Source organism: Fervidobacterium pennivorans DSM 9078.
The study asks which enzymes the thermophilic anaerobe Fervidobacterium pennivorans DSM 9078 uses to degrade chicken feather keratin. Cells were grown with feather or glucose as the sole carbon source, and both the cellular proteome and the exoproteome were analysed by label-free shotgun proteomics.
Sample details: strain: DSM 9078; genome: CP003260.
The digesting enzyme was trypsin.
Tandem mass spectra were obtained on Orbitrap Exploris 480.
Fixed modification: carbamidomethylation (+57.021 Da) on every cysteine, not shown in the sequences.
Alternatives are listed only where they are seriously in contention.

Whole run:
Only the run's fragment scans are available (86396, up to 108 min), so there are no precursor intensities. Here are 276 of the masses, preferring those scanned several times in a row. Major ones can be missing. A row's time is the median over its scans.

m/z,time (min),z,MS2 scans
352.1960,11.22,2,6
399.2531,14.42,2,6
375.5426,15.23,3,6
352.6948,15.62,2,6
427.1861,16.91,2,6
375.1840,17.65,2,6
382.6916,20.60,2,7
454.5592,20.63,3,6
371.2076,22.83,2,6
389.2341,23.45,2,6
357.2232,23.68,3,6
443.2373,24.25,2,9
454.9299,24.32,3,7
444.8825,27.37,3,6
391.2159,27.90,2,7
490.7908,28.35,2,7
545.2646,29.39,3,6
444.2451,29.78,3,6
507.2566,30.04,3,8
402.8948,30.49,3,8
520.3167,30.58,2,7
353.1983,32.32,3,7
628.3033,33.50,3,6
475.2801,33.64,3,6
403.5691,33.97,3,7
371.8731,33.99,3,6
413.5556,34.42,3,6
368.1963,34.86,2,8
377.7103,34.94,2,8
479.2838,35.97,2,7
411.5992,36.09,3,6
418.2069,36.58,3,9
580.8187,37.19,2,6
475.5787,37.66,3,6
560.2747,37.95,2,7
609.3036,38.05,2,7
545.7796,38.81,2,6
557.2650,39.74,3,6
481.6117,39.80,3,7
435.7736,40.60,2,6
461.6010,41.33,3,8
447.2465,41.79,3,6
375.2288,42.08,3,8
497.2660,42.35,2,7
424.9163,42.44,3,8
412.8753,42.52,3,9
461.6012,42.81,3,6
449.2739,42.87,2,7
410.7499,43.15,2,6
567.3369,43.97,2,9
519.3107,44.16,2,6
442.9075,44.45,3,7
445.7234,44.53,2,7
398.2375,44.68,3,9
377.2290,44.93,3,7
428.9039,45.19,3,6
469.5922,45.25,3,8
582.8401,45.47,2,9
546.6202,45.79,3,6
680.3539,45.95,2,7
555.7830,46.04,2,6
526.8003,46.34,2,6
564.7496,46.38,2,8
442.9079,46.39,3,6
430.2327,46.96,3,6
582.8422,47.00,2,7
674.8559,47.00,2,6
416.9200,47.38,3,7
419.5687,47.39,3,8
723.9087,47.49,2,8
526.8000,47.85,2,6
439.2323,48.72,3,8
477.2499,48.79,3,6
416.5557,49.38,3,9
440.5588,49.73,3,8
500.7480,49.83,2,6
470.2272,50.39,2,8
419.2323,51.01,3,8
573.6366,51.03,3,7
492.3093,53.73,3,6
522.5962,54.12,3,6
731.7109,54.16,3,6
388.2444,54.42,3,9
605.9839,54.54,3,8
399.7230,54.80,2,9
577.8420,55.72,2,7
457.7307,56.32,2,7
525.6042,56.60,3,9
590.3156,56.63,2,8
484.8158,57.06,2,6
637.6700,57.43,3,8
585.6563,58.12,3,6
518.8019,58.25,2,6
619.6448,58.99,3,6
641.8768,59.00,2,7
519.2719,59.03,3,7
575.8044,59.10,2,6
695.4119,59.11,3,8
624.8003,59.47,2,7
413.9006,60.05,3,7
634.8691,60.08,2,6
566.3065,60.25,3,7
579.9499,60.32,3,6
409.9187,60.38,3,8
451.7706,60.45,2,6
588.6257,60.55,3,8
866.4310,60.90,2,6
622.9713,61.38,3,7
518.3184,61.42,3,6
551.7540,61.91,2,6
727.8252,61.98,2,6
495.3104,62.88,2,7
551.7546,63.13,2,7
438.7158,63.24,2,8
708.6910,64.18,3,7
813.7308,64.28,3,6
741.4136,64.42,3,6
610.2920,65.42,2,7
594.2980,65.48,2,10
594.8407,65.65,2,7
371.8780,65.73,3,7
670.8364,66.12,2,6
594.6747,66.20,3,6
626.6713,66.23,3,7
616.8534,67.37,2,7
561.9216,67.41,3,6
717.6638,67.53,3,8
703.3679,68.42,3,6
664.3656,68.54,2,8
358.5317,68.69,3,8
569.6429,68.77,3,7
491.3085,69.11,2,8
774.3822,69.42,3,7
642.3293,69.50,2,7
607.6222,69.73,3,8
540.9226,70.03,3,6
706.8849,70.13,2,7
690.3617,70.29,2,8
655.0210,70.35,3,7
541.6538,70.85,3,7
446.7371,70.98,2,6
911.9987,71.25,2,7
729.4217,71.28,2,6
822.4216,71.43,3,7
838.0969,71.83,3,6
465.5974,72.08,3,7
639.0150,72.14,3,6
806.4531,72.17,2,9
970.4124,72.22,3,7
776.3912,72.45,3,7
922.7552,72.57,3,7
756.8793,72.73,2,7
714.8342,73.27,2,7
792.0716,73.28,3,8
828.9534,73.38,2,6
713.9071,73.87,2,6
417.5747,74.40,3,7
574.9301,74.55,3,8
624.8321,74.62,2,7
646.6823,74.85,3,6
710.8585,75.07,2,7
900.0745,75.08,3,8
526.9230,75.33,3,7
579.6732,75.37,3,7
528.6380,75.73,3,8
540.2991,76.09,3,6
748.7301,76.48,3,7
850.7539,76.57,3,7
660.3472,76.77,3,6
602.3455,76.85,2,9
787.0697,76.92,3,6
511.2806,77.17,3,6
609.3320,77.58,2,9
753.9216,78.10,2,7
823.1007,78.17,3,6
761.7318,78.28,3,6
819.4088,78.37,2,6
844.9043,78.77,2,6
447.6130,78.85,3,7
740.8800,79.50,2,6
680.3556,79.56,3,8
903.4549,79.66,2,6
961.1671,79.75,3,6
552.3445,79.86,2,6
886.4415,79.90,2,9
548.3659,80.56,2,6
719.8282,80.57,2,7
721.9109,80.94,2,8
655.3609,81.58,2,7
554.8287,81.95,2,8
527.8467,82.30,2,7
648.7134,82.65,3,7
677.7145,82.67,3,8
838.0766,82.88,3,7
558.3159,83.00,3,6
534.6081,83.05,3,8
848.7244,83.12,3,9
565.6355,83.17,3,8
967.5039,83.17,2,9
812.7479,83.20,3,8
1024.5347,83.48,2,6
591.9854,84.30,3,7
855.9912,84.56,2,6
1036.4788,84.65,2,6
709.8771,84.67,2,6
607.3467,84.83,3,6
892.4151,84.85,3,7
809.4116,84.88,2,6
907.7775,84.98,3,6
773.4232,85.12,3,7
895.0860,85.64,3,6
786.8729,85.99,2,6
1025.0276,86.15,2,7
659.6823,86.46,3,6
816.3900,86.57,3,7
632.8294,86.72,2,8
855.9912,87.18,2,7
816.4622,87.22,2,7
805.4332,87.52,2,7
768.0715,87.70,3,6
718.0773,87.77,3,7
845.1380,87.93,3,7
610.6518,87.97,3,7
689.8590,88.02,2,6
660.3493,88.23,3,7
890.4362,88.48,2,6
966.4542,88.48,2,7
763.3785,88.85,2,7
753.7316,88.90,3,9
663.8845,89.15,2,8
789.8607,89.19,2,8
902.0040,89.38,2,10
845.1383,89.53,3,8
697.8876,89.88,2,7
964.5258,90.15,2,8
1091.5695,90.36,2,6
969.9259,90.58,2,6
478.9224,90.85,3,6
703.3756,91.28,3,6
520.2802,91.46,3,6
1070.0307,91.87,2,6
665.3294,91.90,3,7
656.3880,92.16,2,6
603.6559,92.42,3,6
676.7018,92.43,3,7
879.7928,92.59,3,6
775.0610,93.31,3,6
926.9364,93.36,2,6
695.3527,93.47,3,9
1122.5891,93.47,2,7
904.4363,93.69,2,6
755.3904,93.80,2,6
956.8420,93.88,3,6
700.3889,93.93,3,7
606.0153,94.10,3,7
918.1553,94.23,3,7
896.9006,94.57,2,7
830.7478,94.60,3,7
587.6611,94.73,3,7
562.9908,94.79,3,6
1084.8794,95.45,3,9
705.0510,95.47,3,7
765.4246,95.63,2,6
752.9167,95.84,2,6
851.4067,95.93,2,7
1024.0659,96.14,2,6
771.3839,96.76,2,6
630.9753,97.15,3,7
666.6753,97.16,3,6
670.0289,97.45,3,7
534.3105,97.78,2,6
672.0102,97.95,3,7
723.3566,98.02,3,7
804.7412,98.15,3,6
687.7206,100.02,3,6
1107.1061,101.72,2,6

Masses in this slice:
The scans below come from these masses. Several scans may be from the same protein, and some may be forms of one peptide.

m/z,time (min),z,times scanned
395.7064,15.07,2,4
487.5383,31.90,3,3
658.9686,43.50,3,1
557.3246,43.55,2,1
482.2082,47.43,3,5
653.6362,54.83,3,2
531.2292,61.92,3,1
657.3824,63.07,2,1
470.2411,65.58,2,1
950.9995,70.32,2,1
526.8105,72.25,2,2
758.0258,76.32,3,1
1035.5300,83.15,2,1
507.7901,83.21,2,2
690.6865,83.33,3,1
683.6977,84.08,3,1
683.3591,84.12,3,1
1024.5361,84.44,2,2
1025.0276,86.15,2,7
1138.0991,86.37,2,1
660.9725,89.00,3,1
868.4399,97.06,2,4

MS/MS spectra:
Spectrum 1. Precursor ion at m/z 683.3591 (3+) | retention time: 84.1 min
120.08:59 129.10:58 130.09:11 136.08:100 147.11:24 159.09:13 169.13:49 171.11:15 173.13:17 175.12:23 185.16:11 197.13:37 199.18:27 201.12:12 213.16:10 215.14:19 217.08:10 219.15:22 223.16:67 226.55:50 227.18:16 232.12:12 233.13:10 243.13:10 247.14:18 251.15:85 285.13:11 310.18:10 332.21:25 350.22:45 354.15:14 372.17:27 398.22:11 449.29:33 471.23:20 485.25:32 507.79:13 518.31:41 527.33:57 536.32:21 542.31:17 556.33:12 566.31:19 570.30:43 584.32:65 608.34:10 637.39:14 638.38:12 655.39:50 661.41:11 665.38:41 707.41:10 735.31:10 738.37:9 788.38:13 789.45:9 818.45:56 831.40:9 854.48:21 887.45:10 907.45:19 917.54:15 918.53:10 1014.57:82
Likeliest peptide: FVVDNCISVPVYQPVGVR (90%)
Peak identities: imm(Y) at 136.08, y9+ at 1014.57, imm(F) at 120.08, y5+ at 527.33, y7+ at 818.45, y6+ at 655.39, y1+ at 175.12, a2+ at 219.15, b2+ at 247.14, y9++ at 507.79, b6+ at 735.31

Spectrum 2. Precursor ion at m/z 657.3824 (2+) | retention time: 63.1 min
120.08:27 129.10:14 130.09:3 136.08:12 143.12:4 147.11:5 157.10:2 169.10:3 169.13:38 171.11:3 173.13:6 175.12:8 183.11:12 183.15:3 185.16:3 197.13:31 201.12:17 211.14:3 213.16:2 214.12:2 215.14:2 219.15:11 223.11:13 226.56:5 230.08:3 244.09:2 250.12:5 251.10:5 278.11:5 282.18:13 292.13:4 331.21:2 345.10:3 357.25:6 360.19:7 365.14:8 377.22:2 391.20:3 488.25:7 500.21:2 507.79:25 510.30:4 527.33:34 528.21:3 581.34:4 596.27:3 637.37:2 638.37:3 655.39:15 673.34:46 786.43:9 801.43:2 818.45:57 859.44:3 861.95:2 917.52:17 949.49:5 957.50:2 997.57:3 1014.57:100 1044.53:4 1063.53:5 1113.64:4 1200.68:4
Relative to scan 1, the neutral mass is about 734.31 Da lighter. Shared peaks include scan 1's y1+, y5+, y6+, y7+, y9+ and y9++.
Likeliest peptide: ISVPVYQPVGVR (99%)
Peak identities: y9+ at 1014.57, y7+ at 818.45, int. VP-CO at 169.13, y5+ at 527.33, int. VP at 197.13, y9++ at 507.79, y8+ at 917.52, b2+ at 201.12, y6+ at 655.39, int. VG-CO at 129.10, b3-H2O+ at 282.18, b2-H2O+ at 183.11, imm(Y) at 136.08, y1+ at 175.12, int. PVY at 360.19, int. PVYQ at 488.25, a2+ at 173.13, y11+ at 1200.68, int. YQ at 292.13, y5-NH3+ at 510.30, y10+ at 1113.64, int. VYQ at 391.20, y6-NH3+ at 638.37, y3+ at 331.21, y7-NH3+ at 801.43, int. VG at 157.10

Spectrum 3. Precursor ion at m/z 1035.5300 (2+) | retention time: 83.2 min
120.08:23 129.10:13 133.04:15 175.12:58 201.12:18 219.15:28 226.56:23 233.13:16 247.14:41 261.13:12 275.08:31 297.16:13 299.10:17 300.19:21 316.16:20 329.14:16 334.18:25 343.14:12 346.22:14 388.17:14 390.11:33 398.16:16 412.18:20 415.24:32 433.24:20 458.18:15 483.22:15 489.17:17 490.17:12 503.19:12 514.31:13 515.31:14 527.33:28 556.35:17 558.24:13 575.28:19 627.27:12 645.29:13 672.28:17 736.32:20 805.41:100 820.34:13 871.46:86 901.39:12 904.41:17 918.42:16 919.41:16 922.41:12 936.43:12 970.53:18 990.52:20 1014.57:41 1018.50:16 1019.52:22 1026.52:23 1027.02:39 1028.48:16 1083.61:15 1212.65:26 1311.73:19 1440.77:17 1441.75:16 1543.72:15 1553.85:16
Likeliest peptide: no reliable match

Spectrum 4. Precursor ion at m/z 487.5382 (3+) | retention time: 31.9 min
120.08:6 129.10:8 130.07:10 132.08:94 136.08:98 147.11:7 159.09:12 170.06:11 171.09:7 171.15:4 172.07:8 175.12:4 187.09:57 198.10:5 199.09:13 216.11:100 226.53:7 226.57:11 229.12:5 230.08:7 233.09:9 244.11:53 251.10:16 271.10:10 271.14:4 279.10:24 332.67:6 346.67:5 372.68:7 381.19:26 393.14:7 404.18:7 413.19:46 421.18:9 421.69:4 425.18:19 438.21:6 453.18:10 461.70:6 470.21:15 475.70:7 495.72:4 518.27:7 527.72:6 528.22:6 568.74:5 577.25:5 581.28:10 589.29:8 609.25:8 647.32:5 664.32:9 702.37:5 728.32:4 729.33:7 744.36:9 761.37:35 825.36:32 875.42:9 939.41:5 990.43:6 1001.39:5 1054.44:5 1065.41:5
Likeliest peptide: GWYDNPM[Oxidation]RPGHD (99%)
Peak identities: a2+ at 216.11, imm(Y) at 136.08, b2+ at 244.11, y7++ at 413.19, y7-CH4SO+ at 761.37, y7+ at 825.36, y7-CH4SO++ at 381.19, int. YD at 279.10, y4+ at 425.18, int. YD-CO at 251.10, y8++ at 470.21, imm(W) at 159.09, y2+ at 271.10, y5+ at 581.28, y6-CH4SO+ at 664.32, y8-CH4SO+ at 875.42, y10++ at 609.25, y7-H2O++ at 404.18, int. DN at 230.08, int. YDN at 393.14, y8-NH3++ at 461.70, y8-CH4SO++ at 438.21, y9++ isotope at 528.22, y9++ at 527.72, y9-CH4SO+ at 990.43, y8+ at 939.41, y9+ at 1054.44, y10-CH4SO++ at 577.25, y6+ at 728.32, y9-CH4SO++ at 495.72

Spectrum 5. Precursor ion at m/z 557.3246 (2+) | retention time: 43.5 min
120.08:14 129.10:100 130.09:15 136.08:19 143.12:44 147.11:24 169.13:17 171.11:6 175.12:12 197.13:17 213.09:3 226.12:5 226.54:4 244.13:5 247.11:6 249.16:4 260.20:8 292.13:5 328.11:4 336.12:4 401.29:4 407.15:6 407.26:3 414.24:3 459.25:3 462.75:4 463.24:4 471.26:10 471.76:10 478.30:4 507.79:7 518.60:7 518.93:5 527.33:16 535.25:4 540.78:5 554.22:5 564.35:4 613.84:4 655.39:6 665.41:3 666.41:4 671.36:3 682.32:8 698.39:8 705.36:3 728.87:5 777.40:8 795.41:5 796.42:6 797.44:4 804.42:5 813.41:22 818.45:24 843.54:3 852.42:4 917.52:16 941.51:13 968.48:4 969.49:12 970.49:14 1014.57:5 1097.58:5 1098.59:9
Compared with scan 2, the neutral mass is about 200.12 Da lighter. Recurring here: scan 2's y1+, y5+, y6+, y7+, y8+, y9+ and y9++.
Likeliest peptide: VPVYQPVGVR (99%)
Peak identities: y7+ at 818.45, imm(Y) at 136.08, a2+ at 169.13, b2+ at 197.13, y8+ at 917.52, y5+ at 527.33, y1+ at 175.12, y9++ at 507.79, y6+ at 655.39, y9+ at 1014.57, b4+ at 459.25

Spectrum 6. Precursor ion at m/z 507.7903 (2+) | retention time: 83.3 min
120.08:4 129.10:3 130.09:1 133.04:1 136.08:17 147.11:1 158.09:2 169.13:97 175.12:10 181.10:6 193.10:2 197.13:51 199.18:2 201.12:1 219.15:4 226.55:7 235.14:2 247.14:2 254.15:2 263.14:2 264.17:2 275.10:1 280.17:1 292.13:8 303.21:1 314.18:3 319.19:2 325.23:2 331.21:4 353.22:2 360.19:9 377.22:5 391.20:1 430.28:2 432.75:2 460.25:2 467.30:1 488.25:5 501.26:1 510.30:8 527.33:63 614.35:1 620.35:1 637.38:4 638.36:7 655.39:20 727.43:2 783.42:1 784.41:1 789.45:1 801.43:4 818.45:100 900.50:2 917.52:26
Against scan 5, this peptide measures about 99.07 Da lighter. Shared peaks include that scan's y1+, y5+, y6+, y7+ and y8+. Shifted by that mass: that scan's b4+ to 360.19 (b3+ here).
Likeliest peptide: PVYQPVGVR (99%)
Peak identities: y7+ at 818.45, a2+ at 169.13, y5+ at 527.33, b2+ at 197.13, y8+ at 917.52, y6+ at 655.39, imm(Y) at 136.08, y1+ at 175.12, b3+ at 360.19, y5-NH3+ at 510.30, int. YQ at 292.13, y6-NH3+ at 638.36, b4+ at 488.25, y7-NH3+ at 801.43, y3+ at 331.21, y3-NH3+ at 314.18, int. VY-CO at 235.14, y1-NH3+ at 158.09, y4+ at 430.28, int. PVGV at 353.22, y5++ at 264.17, int. PVG at 254.15, y8-NH3+ at 900.50, a4+ at 460.25, int. VY at 263.14, int. VYQ at 391.20

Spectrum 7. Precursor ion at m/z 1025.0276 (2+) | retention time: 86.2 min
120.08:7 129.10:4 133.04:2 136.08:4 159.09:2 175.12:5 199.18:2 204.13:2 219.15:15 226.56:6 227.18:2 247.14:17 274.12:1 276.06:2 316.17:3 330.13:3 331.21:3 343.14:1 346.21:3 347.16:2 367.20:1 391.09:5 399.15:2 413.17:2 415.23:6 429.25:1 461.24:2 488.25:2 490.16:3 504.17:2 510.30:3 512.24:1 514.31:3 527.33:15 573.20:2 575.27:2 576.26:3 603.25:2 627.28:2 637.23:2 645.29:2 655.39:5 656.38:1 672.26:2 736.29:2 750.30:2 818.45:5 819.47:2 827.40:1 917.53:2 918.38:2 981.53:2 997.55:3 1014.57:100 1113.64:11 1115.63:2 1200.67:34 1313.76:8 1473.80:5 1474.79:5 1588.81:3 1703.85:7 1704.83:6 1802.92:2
Against scan 1, this peptide measures about 0.99 Da heavier. Shared peaks include that scan's b2+, y1+, y5+, y6+, y7+ and y9+. Shifted by that mass: that scan's b6+ to 736.29.
Likeliest peptide: FVVDN[Deamidated]CISVPVYQPVGVR (99%)
Peak identities: y9+ at 1014.57, y11+ at 1200.67, b2+ at 247.14, a2+ at 219.15, y5+ at 527.33, y10+ at 1113.64, y12+ at 1313.76, imm(F) at 120.08, y15+ at 1703.85, y7+ at 818.45, y1+ at 175.12, y13+ at 1473.80, y6+ at 655.39, int. DN[Deamidated]C at 391.09, imm(Y) at 136.08, y14+ at 1588.81, int. VDN[Deamidated] at 330.13, b3+ at 346.21, int. VDN[Deamidated]C at 490.16, b5+ at 576.26, y3+ at 331.21, y9-NH3+ at 997.55, y5-NH3+ at 510.30, b4+ at 461.24, b6+ at 736.29, int. PVYQ at 488.25, y16+ at 1802.92, int. DN[Deamidated]CI at 504.17, y8+ at 917.53, int. N[Deamidated]C at 276.06, imm(C(cam)) at 133.04, int. CI at 274.12

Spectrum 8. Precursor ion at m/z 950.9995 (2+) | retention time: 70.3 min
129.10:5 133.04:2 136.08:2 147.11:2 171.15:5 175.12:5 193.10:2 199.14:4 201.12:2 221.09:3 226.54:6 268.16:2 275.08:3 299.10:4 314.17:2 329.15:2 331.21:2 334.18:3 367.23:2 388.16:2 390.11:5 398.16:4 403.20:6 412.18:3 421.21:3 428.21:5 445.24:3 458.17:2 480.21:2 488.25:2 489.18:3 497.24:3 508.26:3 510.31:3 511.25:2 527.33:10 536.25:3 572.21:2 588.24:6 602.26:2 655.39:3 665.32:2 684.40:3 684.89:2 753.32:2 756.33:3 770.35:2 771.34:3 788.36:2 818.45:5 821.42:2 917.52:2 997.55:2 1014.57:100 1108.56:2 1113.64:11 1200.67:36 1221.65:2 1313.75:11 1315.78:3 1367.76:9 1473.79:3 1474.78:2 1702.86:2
Against scan 1, this peptide measures about 147.07 Da lighter. Recurring here: that scan's y1+, y5+, y6+, y7+ and y9+. Moved by the same mass: scan 1's b6+ to 588.24 (b5+ here).
Likeliest peptide: VVDNCISVPVYQPVGVR (99%)
Peak identities: y9+ at 1014.57, y11+ at 1200.67, y12+ at 1313.75, y10+ at 1113.64, y5+ at 527.33, b5+ at 588.24, int. DNC at 390.11, b4+ at 428.21, a2+ at 171.15, y7+ at 818.45, y1+ at 175.12, b2+ at 199.14, y6+ at 655.39, int. NC at 275.08, y13+ at 1473.79, int. VDNC at 489.18, y5-NH3+ at 510.31, y9-NH3+ at 997.55, b3+ at 314.17, b7-H2O+ at 770.35, imm(C(cam)) at 133.04, int. VDN at 329.15, int. NCI at 388.16, y3+ at 331.21, y15+ at 1702.86, int. PVYQ at 488.25, imm(Y) at 136.08, y8+ at 917.52, int. IS at 201.12, b7+ at 788.36

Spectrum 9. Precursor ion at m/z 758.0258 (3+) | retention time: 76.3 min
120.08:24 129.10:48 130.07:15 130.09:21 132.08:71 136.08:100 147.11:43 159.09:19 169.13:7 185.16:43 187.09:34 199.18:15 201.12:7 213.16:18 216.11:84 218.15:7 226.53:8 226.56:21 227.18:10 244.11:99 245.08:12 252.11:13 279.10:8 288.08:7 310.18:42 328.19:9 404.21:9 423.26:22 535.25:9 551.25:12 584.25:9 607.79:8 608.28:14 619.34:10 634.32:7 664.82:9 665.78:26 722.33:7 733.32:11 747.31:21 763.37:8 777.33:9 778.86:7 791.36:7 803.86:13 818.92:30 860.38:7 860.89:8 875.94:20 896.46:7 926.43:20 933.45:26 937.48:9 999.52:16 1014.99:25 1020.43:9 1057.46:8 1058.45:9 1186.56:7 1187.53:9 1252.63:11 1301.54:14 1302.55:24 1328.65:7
Against scan 4, the neutral mass is about 811.46 Da heavier. Shared peaks include scan 4's b2+. Moved by the same mass, divided by the ion's charge: that scan's y7++ to 818.92 (y13++ here), y8++ to 875.94 (y14++ here), y9++ to 933.45 (y15++ here), y10++ to 1014.99 (y16++ here).
Likeliest peptide: GWYDNPMRPGHDFYILYK (90%)
Peak identities: imm(Y) at 136.08, b2+ at 244.11, a2+ at 216.11, y1-H2O+ at 129.10, y1+ at 147.11, y2+ at 310.18, y13++ at 818.92, y15++ at 933.45, y16++ at 1014.99, imm(F) at 120.08, y3+ at 423.26, y1-NH3+ at 130.09, y14++ at 875.94, imm(W) at 159.09, int. IL-CO at 199.18, y10+ at 1252.63, int. IL at 227.18, b8+ at 1020.43, int. YD at 279.10
Apparently also in the isolation window: VLDEMYEVMGEAK, 2+, precursor 757.35. Ions: b2+ at 213.16, y2+ at 218.15, b3+ at 328.19, y4+ at 404.21, y5+ at 535.25, y6+ at 634.32, y7+ at 763.37, y8+ at 926.43, y9+ at 1057.46, y11+ at 1301.54

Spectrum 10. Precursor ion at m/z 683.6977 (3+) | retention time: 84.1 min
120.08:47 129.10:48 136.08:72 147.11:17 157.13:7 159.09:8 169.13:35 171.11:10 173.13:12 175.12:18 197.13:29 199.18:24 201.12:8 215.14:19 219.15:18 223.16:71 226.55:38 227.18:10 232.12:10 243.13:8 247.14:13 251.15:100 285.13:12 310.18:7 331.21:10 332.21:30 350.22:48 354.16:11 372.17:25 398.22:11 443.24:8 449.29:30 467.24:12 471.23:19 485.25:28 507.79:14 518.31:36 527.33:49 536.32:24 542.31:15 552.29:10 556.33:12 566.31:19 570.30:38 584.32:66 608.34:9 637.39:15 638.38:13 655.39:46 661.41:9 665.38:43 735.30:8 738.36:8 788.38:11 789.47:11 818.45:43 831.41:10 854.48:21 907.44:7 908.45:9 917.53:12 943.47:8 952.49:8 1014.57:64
Likeliest peptide: FVVDNCISVPVYQPVGVR as its M+1 isotope (90%)
Peak identities: imm(Y) at 136.08, y9+ at 1014.57, y5+ at 527.33, imm(F) at 120.08, y6+ at 655.39, y7+ at 818.45, y1+ at 175.12, a2+ at 219.15, y9++ at 507.79, b2+ at 247.14, y3+ at 331.21, b6+ at 735.30

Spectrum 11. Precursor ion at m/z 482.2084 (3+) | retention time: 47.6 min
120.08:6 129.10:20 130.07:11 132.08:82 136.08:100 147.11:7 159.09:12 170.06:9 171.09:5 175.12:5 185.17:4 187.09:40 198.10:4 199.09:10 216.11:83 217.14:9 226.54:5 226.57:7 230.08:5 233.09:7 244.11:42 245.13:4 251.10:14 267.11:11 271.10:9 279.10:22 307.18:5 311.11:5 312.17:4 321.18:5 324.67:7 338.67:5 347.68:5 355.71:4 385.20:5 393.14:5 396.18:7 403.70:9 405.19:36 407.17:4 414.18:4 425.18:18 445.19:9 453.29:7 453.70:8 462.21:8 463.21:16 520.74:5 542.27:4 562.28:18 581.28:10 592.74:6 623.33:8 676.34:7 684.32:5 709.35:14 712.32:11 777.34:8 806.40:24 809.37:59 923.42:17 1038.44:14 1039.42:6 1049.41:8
Compared with scan 4, the neutral mass is about 15.99 Da lighter. The peaks in common include scan 4's b2+, y2+, y4+ and y5+. Shifted by that mass, divided by the ion's charge: that scan's y6+ to 712.32, y7+ to 809.37, y7++ to 405.19, y8+ to 923.42, y8++ to 462.21.
Likeliest peptide: GWYDNPMRPGHD (99%)
Peak identities: imm(Y) at 136.08, a2+ at 216.11, y7+ at 809.37, b2+ at 244.11, y7++ at 405.19, int. YD at 279.10, y4+ at 425.18, y8+ at 923.42, int. YD-CO at 251.10, y9+ at 1038.44, imm(W) at 159.09, y6+ at 712.32, y5+ at 581.28, y2+ at 271.10, y8-NH3++ at 453.70, y8++ at 462.21, int. PMRPGH at 676.34, y10-NH3++ at 592.74, int. DN at 230.08, int. YDN at 393.14, int. PMR at 385.20, b3+ at 407.17

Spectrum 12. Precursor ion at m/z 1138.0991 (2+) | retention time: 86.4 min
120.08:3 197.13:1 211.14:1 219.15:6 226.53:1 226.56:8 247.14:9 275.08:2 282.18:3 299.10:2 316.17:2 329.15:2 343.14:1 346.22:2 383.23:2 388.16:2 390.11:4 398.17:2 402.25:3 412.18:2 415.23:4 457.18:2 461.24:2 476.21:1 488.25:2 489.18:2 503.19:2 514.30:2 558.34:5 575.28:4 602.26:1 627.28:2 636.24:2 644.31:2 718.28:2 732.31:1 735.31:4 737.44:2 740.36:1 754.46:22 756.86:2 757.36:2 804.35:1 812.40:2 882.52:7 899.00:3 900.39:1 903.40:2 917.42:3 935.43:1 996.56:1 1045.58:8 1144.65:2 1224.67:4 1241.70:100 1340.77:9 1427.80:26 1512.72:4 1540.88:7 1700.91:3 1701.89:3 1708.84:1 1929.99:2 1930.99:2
Compared with scan 1, the neutral mass is about 227.13 Da heavier. Recurring here: scan 1's b2+ and b6+. Moved by the same mass: scan 1's y1+ to 402.25 (y3+ here), y5+ to 754.46 (y7+ here), y6+ to 882.52 (y8+ here), y7+ to 1045.58 (y9+ here), y9+ to 1241.70 (y11+ here).
Likeliest peptide: FVVDNCISVPVYQPVGVRVQ (99%)
Peak identities: y11+ at 1241.70, y13+ at 1427.80, y7+ at 754.46, b2+ at 247.14, y12+ at 1340.77, y9+ at 1045.58, y14+ at 1540.88, y8+ at 882.52, a2+ at 219.15, y5+ at 558.34, b6+ at 735.31, b5+ at 575.28, y11-NH3+ at 1224.67, int. DNC at 390.11, imm(F) at 120.08, y3+ at 402.25, y15+ at 1700.91, b8-H2O+ at 917.42, int. NC at 275.08, b6-NH3+ at 718.28, int. VDNC at 489.18, y17+ isotope at 1930.99, int. VDN at 329.15, y7-NH3+ at 737.44, y10+ at 1144.65, int. SVPV at 383.23, int. DNCI at 503.19, int. NCI at 388.16, int. PVYQ at 488.25, y17+ at 1929.99, b4+ at 461.24, int. VP at 197.13, b8+ at 935.43

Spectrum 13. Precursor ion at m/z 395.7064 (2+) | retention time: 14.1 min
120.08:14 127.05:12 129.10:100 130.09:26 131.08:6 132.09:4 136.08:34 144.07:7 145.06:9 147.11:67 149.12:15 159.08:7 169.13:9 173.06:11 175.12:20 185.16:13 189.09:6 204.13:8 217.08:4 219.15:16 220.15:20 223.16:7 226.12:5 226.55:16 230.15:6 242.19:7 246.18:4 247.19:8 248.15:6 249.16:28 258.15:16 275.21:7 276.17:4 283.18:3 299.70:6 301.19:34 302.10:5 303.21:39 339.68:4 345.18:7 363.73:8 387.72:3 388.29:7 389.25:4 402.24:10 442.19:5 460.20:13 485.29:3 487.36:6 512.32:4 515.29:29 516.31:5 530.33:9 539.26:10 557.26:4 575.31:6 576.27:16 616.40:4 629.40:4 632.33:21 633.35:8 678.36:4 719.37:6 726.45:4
Likeliest peptide: ASGGEITR (90%)
Peak identities: y6+ at 632.33, y1+ at 175.12, b2+ at 159.08, y7+ at 719.37, a2+ at 131.08, y5+ at 575.31, y3+ at 389.25, y2+ at 276.17
Apparently also in the isolation window: DTKNPVKTPGK, 3+, precursor 395.56. Ions: y1+ at 147.11, y2+ at 204.13, b2+ at 217.08, y3+ at 301.19, b3+ at 345.18, y4+ at 402.24, y5+ at 530.33, y6+ at 629.40, y7+ at 726.45

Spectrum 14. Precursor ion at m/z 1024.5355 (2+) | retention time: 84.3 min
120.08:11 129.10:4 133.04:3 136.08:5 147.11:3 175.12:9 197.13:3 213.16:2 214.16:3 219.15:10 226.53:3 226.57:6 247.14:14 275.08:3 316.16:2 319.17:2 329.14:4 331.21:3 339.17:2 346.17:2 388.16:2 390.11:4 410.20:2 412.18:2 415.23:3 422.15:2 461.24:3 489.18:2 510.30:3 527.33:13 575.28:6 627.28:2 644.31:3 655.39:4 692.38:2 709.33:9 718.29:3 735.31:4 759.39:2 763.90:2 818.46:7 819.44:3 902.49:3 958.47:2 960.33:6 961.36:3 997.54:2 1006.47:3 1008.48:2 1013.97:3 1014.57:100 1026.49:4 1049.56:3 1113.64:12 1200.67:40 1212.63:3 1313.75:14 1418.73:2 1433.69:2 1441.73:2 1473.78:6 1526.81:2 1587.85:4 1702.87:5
Same neutral mass as scan 1, at another charge and at about the same time. Shared peaks include that scan's b2+, b6+, y1+, y5+, y6+, y7+ and y9+.
Likeliest peptide: FVVDNCISVPVYQPVGVR (99%)
Peak identities: y9+ at 1014.57, y11+ at 1200.67, b2+ at 247.14, y12+ at 1313.75, y5+ at 527.33, y10+ at 1113.64, imm(F) at 120.08, a2+ at 219.15, y1+ at 175.12, y7+ at 818.46, y13+ at 1473.78, b5+ at 575.28, y15+ at 1702.87, imm(Y) at 136.08, b6+ at 735.31, int. DNC at 390.11, y6+ at 655.39, int. VDN at 329.14, imm(C(cam)) at 133.04, int. VP at 197.13, y3+ at 331.21, b4+ at 461.24, y5-NH3+ at 510.30, b6-NH3+ at 718.29, int. NC at 275.08, int. VDNC at 489.18, int. NCI at 388.16

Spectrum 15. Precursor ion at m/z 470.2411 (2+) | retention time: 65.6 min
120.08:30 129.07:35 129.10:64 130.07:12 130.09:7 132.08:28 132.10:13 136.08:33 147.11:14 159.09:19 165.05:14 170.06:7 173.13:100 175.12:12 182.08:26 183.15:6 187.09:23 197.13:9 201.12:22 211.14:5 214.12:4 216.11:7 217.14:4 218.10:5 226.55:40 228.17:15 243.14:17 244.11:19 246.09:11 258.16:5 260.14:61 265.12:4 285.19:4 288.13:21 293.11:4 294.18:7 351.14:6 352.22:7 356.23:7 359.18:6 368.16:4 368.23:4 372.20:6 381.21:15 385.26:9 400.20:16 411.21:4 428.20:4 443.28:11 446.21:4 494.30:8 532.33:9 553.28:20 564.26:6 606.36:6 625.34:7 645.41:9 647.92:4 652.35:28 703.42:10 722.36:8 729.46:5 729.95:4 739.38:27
Likeliest peptide: TWVKGWY (60%)
Peak identities: a2+ at 260.14, imm(Y) at 136.08, y5+ at 652.35, y1+ at 182.08, b2+ at 288.13, y4+ at 553.28, imm(W) at 159.09, int. KGW at 372.20, y2+ at 368.16, y6-NH3++ at 411.21, int. VKG at 285.19

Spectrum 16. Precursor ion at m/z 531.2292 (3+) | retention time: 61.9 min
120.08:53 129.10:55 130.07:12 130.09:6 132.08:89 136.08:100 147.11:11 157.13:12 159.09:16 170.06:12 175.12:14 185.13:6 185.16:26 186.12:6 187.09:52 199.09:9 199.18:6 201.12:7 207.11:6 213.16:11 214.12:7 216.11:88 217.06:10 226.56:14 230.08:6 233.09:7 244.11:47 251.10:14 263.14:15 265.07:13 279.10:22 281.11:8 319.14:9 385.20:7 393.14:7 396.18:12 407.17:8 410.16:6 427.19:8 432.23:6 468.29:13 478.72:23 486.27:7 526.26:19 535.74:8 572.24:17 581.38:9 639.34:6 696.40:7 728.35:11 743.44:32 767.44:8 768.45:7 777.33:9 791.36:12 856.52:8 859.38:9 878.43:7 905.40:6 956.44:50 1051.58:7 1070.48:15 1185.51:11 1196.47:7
Against scan 11, this peptide measures about 147.06 Da heavier. The peaks in common include that scan's b2+ and b3+. Moved by the same mass, divided by the ion's charge: that scan's y4+ to 572.24 (y5+ here), y5+ to 728.35 (y6+ here), y6+ to 859.38 (y7+ here), y7+ to 956.44 (y8+ here), y7++ to 478.72 (y8++ here).
Likeliest peptide: GWYDNPMRPGHDF (99%)
Peak identities: imm(Y) at 136.08, a2+ at 216.11, imm(F) at 120.08, y8+ at 956.44, b2+ at 244.11, y8++ at 478.72, int. YD at 279.10, y5+ at 572.24, imm(W) at 159.09, y9+ at 1070.48, int. YD-CO at 251.10, y6+ at 728.35, y10+ at 1185.51, y7+ at 859.38, y9++ at 535.74, y2+ at 281.11, b3+ at 407.17, int. PMR at 385.20, int. YDN at 393.14, int. DN at 230.08

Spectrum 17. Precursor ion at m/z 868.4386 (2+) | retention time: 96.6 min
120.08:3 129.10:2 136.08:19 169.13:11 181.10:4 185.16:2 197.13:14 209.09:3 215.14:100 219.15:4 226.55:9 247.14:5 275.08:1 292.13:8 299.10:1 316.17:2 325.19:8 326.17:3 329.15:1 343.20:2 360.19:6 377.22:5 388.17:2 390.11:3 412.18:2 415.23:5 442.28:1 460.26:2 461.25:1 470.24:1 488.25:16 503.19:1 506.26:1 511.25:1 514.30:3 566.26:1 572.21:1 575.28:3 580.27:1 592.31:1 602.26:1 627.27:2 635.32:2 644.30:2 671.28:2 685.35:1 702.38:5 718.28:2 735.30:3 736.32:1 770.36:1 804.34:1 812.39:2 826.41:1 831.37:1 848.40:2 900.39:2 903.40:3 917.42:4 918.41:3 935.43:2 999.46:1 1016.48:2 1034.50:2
Relative to scan 1, the neutral mass is about 312.19 Da lighter. Recurring here: scan 1's b2+. Moved by the same mass: that scan's y5+ to 215.14 (y2+ here), y6+ to 343.20 (y3+ here), y7+ to 506.26 (y4+ here), y9+ to 702.38 (y6+ here).
Likeliest peptide: FVVDNCISVPVYQPV (99%)
Peak identities: y2+ at 215.14, imm(Y) at 136.08, y4-H2O+ at 488.25, y2-H2O+ at 197.13, int. YQ at 292.13, y3-H2O+ at 325.19, int. PVY at 360.19, y6+ at 702.38, b2+ at 247.14, a2+ at 219.15, b8-H2O+ at 917.42, imm(F) at 120.08, y3-NH3+ at 326.17, b8-NH3+ at 918.41, int. DNC at 390.11, b5+ at 575.28, b9-H2O+ at 1016.48, b9+ at 1034.50, b8+ at 935.43, b6-NH3+ at 718.28, y3+ at 343.20, int. NCI at 388.17, b7+ at 848.40, b7-NH3+ at 831.37, int. VDN at 329.15, int. DNCI at 503.19, int. NC at 275.08, y6-NH3+ at 685.35, y4+ at 506.26

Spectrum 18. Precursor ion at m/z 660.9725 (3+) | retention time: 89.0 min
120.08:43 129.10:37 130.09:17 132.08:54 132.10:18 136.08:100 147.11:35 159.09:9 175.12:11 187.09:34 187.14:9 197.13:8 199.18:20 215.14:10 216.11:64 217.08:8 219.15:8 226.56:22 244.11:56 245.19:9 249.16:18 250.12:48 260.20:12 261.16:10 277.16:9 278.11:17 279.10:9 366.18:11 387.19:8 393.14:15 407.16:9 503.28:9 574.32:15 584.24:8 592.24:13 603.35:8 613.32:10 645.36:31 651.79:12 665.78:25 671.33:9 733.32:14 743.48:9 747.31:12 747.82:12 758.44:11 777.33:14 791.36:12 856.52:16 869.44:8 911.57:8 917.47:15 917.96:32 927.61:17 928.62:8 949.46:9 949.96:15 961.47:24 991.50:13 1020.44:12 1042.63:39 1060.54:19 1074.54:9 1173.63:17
Likeliest peptide: GWYDNPMRPGHDFYIL (45%)
Peak identities: imm(Y) at 136.08, a2+ at 216.11, b2+ at 244.11, imm(F) at 120.08, y8+ at 961.47, y1+ at 132.10, int. YDN at 393.14, b8+ at 1020.44, b3+ at 407.16, y2+ at 245.19, imm(W) at 159.09

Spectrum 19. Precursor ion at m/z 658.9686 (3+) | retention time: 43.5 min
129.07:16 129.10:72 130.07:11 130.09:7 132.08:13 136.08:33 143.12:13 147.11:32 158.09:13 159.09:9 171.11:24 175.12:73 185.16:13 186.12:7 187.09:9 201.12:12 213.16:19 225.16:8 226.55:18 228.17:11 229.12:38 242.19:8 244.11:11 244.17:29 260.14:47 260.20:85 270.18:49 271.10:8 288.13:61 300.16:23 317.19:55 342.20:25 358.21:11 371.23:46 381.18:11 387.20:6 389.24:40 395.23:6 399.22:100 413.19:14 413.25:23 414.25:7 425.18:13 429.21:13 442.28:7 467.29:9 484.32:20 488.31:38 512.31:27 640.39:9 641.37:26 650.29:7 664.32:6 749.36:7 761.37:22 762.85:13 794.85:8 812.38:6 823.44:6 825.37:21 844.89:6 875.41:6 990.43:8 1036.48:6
Against scan 4, the neutral mass is about 514.29 Da heavier. The peaks in common include scan 4's y2+, y4+, y7+ and y7++.
Likeliest peptide: TWVKGWYDNPM[Oxidation]RPGHD (65%)
Peak identities: b2+ at 288.13, a2+ at 260.14, imm(Y) at 136.08, y7-CH4SO+ at 761.37, y7+ at 825.37, y7++ at 413.19, y13-CH4SO++ at 762.85, y4+ at 425.18, y7-CH4SO++ at 381.18, imm(W) at 159.09, y13++ at 794.85, y9-CH4SO+ at 990.43, y2+ at 271.10, b8+ at 1036.48, y8-CH4SO+ at 875.41, b3+ at 387.20

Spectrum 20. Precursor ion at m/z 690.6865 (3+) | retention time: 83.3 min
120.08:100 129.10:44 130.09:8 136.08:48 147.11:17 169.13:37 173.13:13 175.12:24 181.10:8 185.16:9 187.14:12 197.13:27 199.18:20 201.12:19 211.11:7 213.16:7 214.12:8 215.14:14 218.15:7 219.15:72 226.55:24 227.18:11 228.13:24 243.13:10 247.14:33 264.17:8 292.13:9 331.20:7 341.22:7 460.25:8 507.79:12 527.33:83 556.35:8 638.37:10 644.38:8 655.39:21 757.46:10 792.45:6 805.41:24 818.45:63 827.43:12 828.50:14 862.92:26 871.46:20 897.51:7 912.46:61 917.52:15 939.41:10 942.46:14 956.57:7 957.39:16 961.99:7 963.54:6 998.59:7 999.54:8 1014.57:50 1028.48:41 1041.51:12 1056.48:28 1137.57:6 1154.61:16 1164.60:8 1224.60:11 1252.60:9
Against scan 14, this peptide measures about 21.98 Da heavier. Shared peaks include that scan's b2+, y1+, y3+, y5+, y6+, y7+ and y9+.
Likeliest peptide: FVVDNCISVPVYQPVGVR and a sodium ion in place of a proton (+21.982 Da), position not fixed by the fragments (90%)
Peak identities: imm(F) at 120.08, y5+ at 527.33, a2+ at 219.15, y7+ at 818.45, y16++ at 912.46, y9+ at 1014.57, imm(Y) at 136.08, a9+ at 1028.48, int. VP-CO at 169.13, b2+ at 247.14, b9+ at 1056.48, int. VP at 197.13, y15++ at 862.92, y1+ at 175.12, y6+ at 655.39, int. IS at 201.12, y8+ at 917.52, int. IS-CO at 173.13, y9++ at 507.79, a11+ at 1224.60, y6-NH3+ at 638.37, int. YQ at 292.13, b11+ at 1252.60, y5++ at 264.17, y3+ at 331.20, y17++ at 961.99

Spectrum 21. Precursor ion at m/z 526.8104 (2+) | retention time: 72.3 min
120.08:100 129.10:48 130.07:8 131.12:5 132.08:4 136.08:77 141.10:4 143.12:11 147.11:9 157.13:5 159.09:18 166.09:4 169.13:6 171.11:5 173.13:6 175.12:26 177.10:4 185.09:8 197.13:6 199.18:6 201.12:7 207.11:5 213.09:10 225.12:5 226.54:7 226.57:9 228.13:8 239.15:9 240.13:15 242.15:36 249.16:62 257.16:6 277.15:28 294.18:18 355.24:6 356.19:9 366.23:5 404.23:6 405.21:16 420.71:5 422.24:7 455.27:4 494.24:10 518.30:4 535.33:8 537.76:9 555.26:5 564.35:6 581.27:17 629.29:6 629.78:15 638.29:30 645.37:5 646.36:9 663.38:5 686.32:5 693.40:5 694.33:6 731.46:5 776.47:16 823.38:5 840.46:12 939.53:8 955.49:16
Likeliest peptide: LYLQIQKF (99%)
Peak identities: imm(F) at 120.08, imm(Y) at 136.08, a2+ at 249.16, int. LQ at 242.15, b2+ at 277.15, y2+ at 294.18, y6+ at 776.47, y3-NH3+ at 405.21, y5-NH3+ at 646.36, y4+ at 535.33, y7+ at 939.53, y3+ at 422.24, y3-H2O+ at 404.23, int. LQI at 355.24, int. QK at 257.16, y5+ at 663.38, y1+ at 166.09, b4+ at 518.30

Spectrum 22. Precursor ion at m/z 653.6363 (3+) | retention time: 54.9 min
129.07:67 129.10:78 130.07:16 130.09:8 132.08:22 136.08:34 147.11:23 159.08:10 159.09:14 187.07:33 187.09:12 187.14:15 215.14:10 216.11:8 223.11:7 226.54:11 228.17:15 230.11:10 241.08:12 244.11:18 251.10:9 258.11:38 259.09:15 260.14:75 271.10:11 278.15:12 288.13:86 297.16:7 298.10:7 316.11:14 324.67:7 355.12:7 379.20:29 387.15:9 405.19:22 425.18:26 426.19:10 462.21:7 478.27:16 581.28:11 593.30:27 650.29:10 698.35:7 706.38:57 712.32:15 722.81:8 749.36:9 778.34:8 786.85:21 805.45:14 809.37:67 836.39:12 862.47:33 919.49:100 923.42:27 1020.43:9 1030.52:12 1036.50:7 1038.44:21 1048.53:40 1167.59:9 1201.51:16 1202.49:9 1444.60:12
Relative to scan 11, the neutral mass is about 514.28 Da heavier. Recurring here: scan 11's y4+, y5+, y6+, y7+, y7++, y8+, y8++ and y9+.
Likeliest peptide: TWVKGWYDNPMRPGHD (99%)
Peak identities: b2+ at 288.13, a2+ at 260.14, y7+ at 809.37, imm(Y) at 136.08, y8+ at 923.42, y4+ at 425.18, y7++ at 405.19, y9+ at 1038.44, y13++ at 786.85, y10+ at 1201.51, y6+ at 712.32, imm(W) at 159.09, y14++ at 836.39, y12+ at 1444.60, y5+ at 581.28, y2+ at 271.10, y9-H2O+ at 1020.43, y12++ at 722.81, y13-NH3++ at 778.34, y8++ at 462.21

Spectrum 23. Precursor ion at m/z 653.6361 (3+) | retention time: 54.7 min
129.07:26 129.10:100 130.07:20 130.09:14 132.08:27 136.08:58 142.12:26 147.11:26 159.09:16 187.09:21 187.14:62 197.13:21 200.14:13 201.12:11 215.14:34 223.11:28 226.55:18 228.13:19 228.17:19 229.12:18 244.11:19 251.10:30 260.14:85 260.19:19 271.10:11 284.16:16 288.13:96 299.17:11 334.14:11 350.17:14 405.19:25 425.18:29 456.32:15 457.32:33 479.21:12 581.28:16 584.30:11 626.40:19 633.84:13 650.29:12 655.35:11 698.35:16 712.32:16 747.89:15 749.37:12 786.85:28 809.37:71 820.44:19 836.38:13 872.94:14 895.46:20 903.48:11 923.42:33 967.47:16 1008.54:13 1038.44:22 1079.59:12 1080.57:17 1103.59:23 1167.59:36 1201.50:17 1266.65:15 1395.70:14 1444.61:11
Same precursor as scan 22 and at about the same time. Shared peaks include scan 22's y7+, y7++, y8+, y9+, y10+, y12+, y13++ and y14++.
Likeliest peptide: TWVKGWYDNPMRPGHD (99%)
Peak identities: b2+ at 288.13, a2+ at 260.14, y7+ at 809.37, imm(Y) at 136.08, y8+ at 923.42, y4+ at 425.18, y13++ at 786.85, y7++ at 405.19, y9+ at 1038.44, y10+ at 1201.50, imm(W) at 159.09, y5+ at 581.28, y6+ at 712.32, y14++ at 836.38, y2+ at 271.10, y12+ at 1444.61

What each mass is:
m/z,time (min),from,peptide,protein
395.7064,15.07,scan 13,ASGGEITR,WD40-like repeat protein (H9UBE2)
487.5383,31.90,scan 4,GWYDNPM[Oxidation]RPGHD,"ABC-type dipeptide transport system, periplasmic component (H9UBI5)"
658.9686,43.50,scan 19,TWVKGWYDNPM[Oxidation]RPGHD (uncertain),"ABC-type dipeptide transport system, periplasmic component (H9UBI5), if the peptide is right"
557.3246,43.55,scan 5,VPVYQPVGVR,"ABC-type dipeptide transport system, periplasmic component (H9UBI5)"
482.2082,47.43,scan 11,GWYDNPMRPGHD,"ABC-type dipeptide transport system, periplasmic component (H9UBI5)"
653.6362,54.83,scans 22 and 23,TWVKGWYDNPMRPGHD,"ABC-type dipeptide transport system, periplasmic component (H9UBI5)"
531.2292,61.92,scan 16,GWYDNPMRPGHDF,"ABC-type dipeptide transport system, periplasmic component (H9UBI5)"
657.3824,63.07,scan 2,ISVPVYQPVGVR,"ABC-type dipeptide transport system, periplasmic component (H9UBI5)"
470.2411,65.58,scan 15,TWVKGWY (uncertain),"ABC-type dipeptide transport system, periplasmic component (H9UBI5), if the peptide is right"
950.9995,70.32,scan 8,VVDNCISVPVYQPVGVR,"ABC-type dipeptide transport system, periplasmic component (H9UBI5)"
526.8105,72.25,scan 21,LYLQIQKF,"ABC-type dipeptide transport system, periplasmic component (H9UBI5)"
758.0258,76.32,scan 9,GWYDNPMRPGHDFYILYK,"ABC-type dipeptide transport system, periplasmic component (H9UBI5)"
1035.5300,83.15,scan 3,not assigned,-
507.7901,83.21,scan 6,PVYQPVGVR,"ABC-type dipeptide transport system, periplasmic component (H9UBI5)"
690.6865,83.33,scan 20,"FVVDNCISVPVYQPVGVR plus a sodium ion in place of a proton (+21.982 Da), site not determined","ABC-type dipeptide transport system, periplasmic component (H9UBI5)"
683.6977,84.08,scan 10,FVVDNCISVPVYQPVGVR as its M+1 isotope,"ABC-type dipeptide transport system, periplasmic component (H9UBI5)"
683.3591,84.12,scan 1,FVVDNCISVPVYQPVGVR,"ABC-type dipeptide transport system, periplasmic component (H9UBI5)"
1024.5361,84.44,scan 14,FVVDNCISVPVYQPVGVR,"ABC-type dipeptide transport system, periplasmic component (H9UBI5)"
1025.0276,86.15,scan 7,FVVDN[Deamidated]CISVPVYQPVGVR,"ABC-type dipeptide transport system, periplasmic component (H9UBI5)"
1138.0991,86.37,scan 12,FVVDNCISVPVYQPVGVRVQ,"ABC-type dipeptide transport system, periplasmic component (H9UBI5)"
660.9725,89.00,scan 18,GWYDNPMRPGHDFYIL (only a guess),"ABC-type dipeptide transport system, periplasmic component (H9UBI5), if the peptide is right"
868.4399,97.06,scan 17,FVVDNCISVPVYQPV,"ABC-type dipeptide transport system, periplasmic component (H9UBI5)"

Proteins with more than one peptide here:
- Scans 1, 2, 4, 5, 6, 7, 8, 9, 10, 11, 12, 14, 16, 17, 20, 21, 22 and 23: 12 peptides of ABC-type dipeptide transport system, periplasmic component (Ferpe_0761, H9UBI5). These scans cover residues 564-590 and 592-613 of its 615 residues. Scans 15, 18 and 19 may belong here too.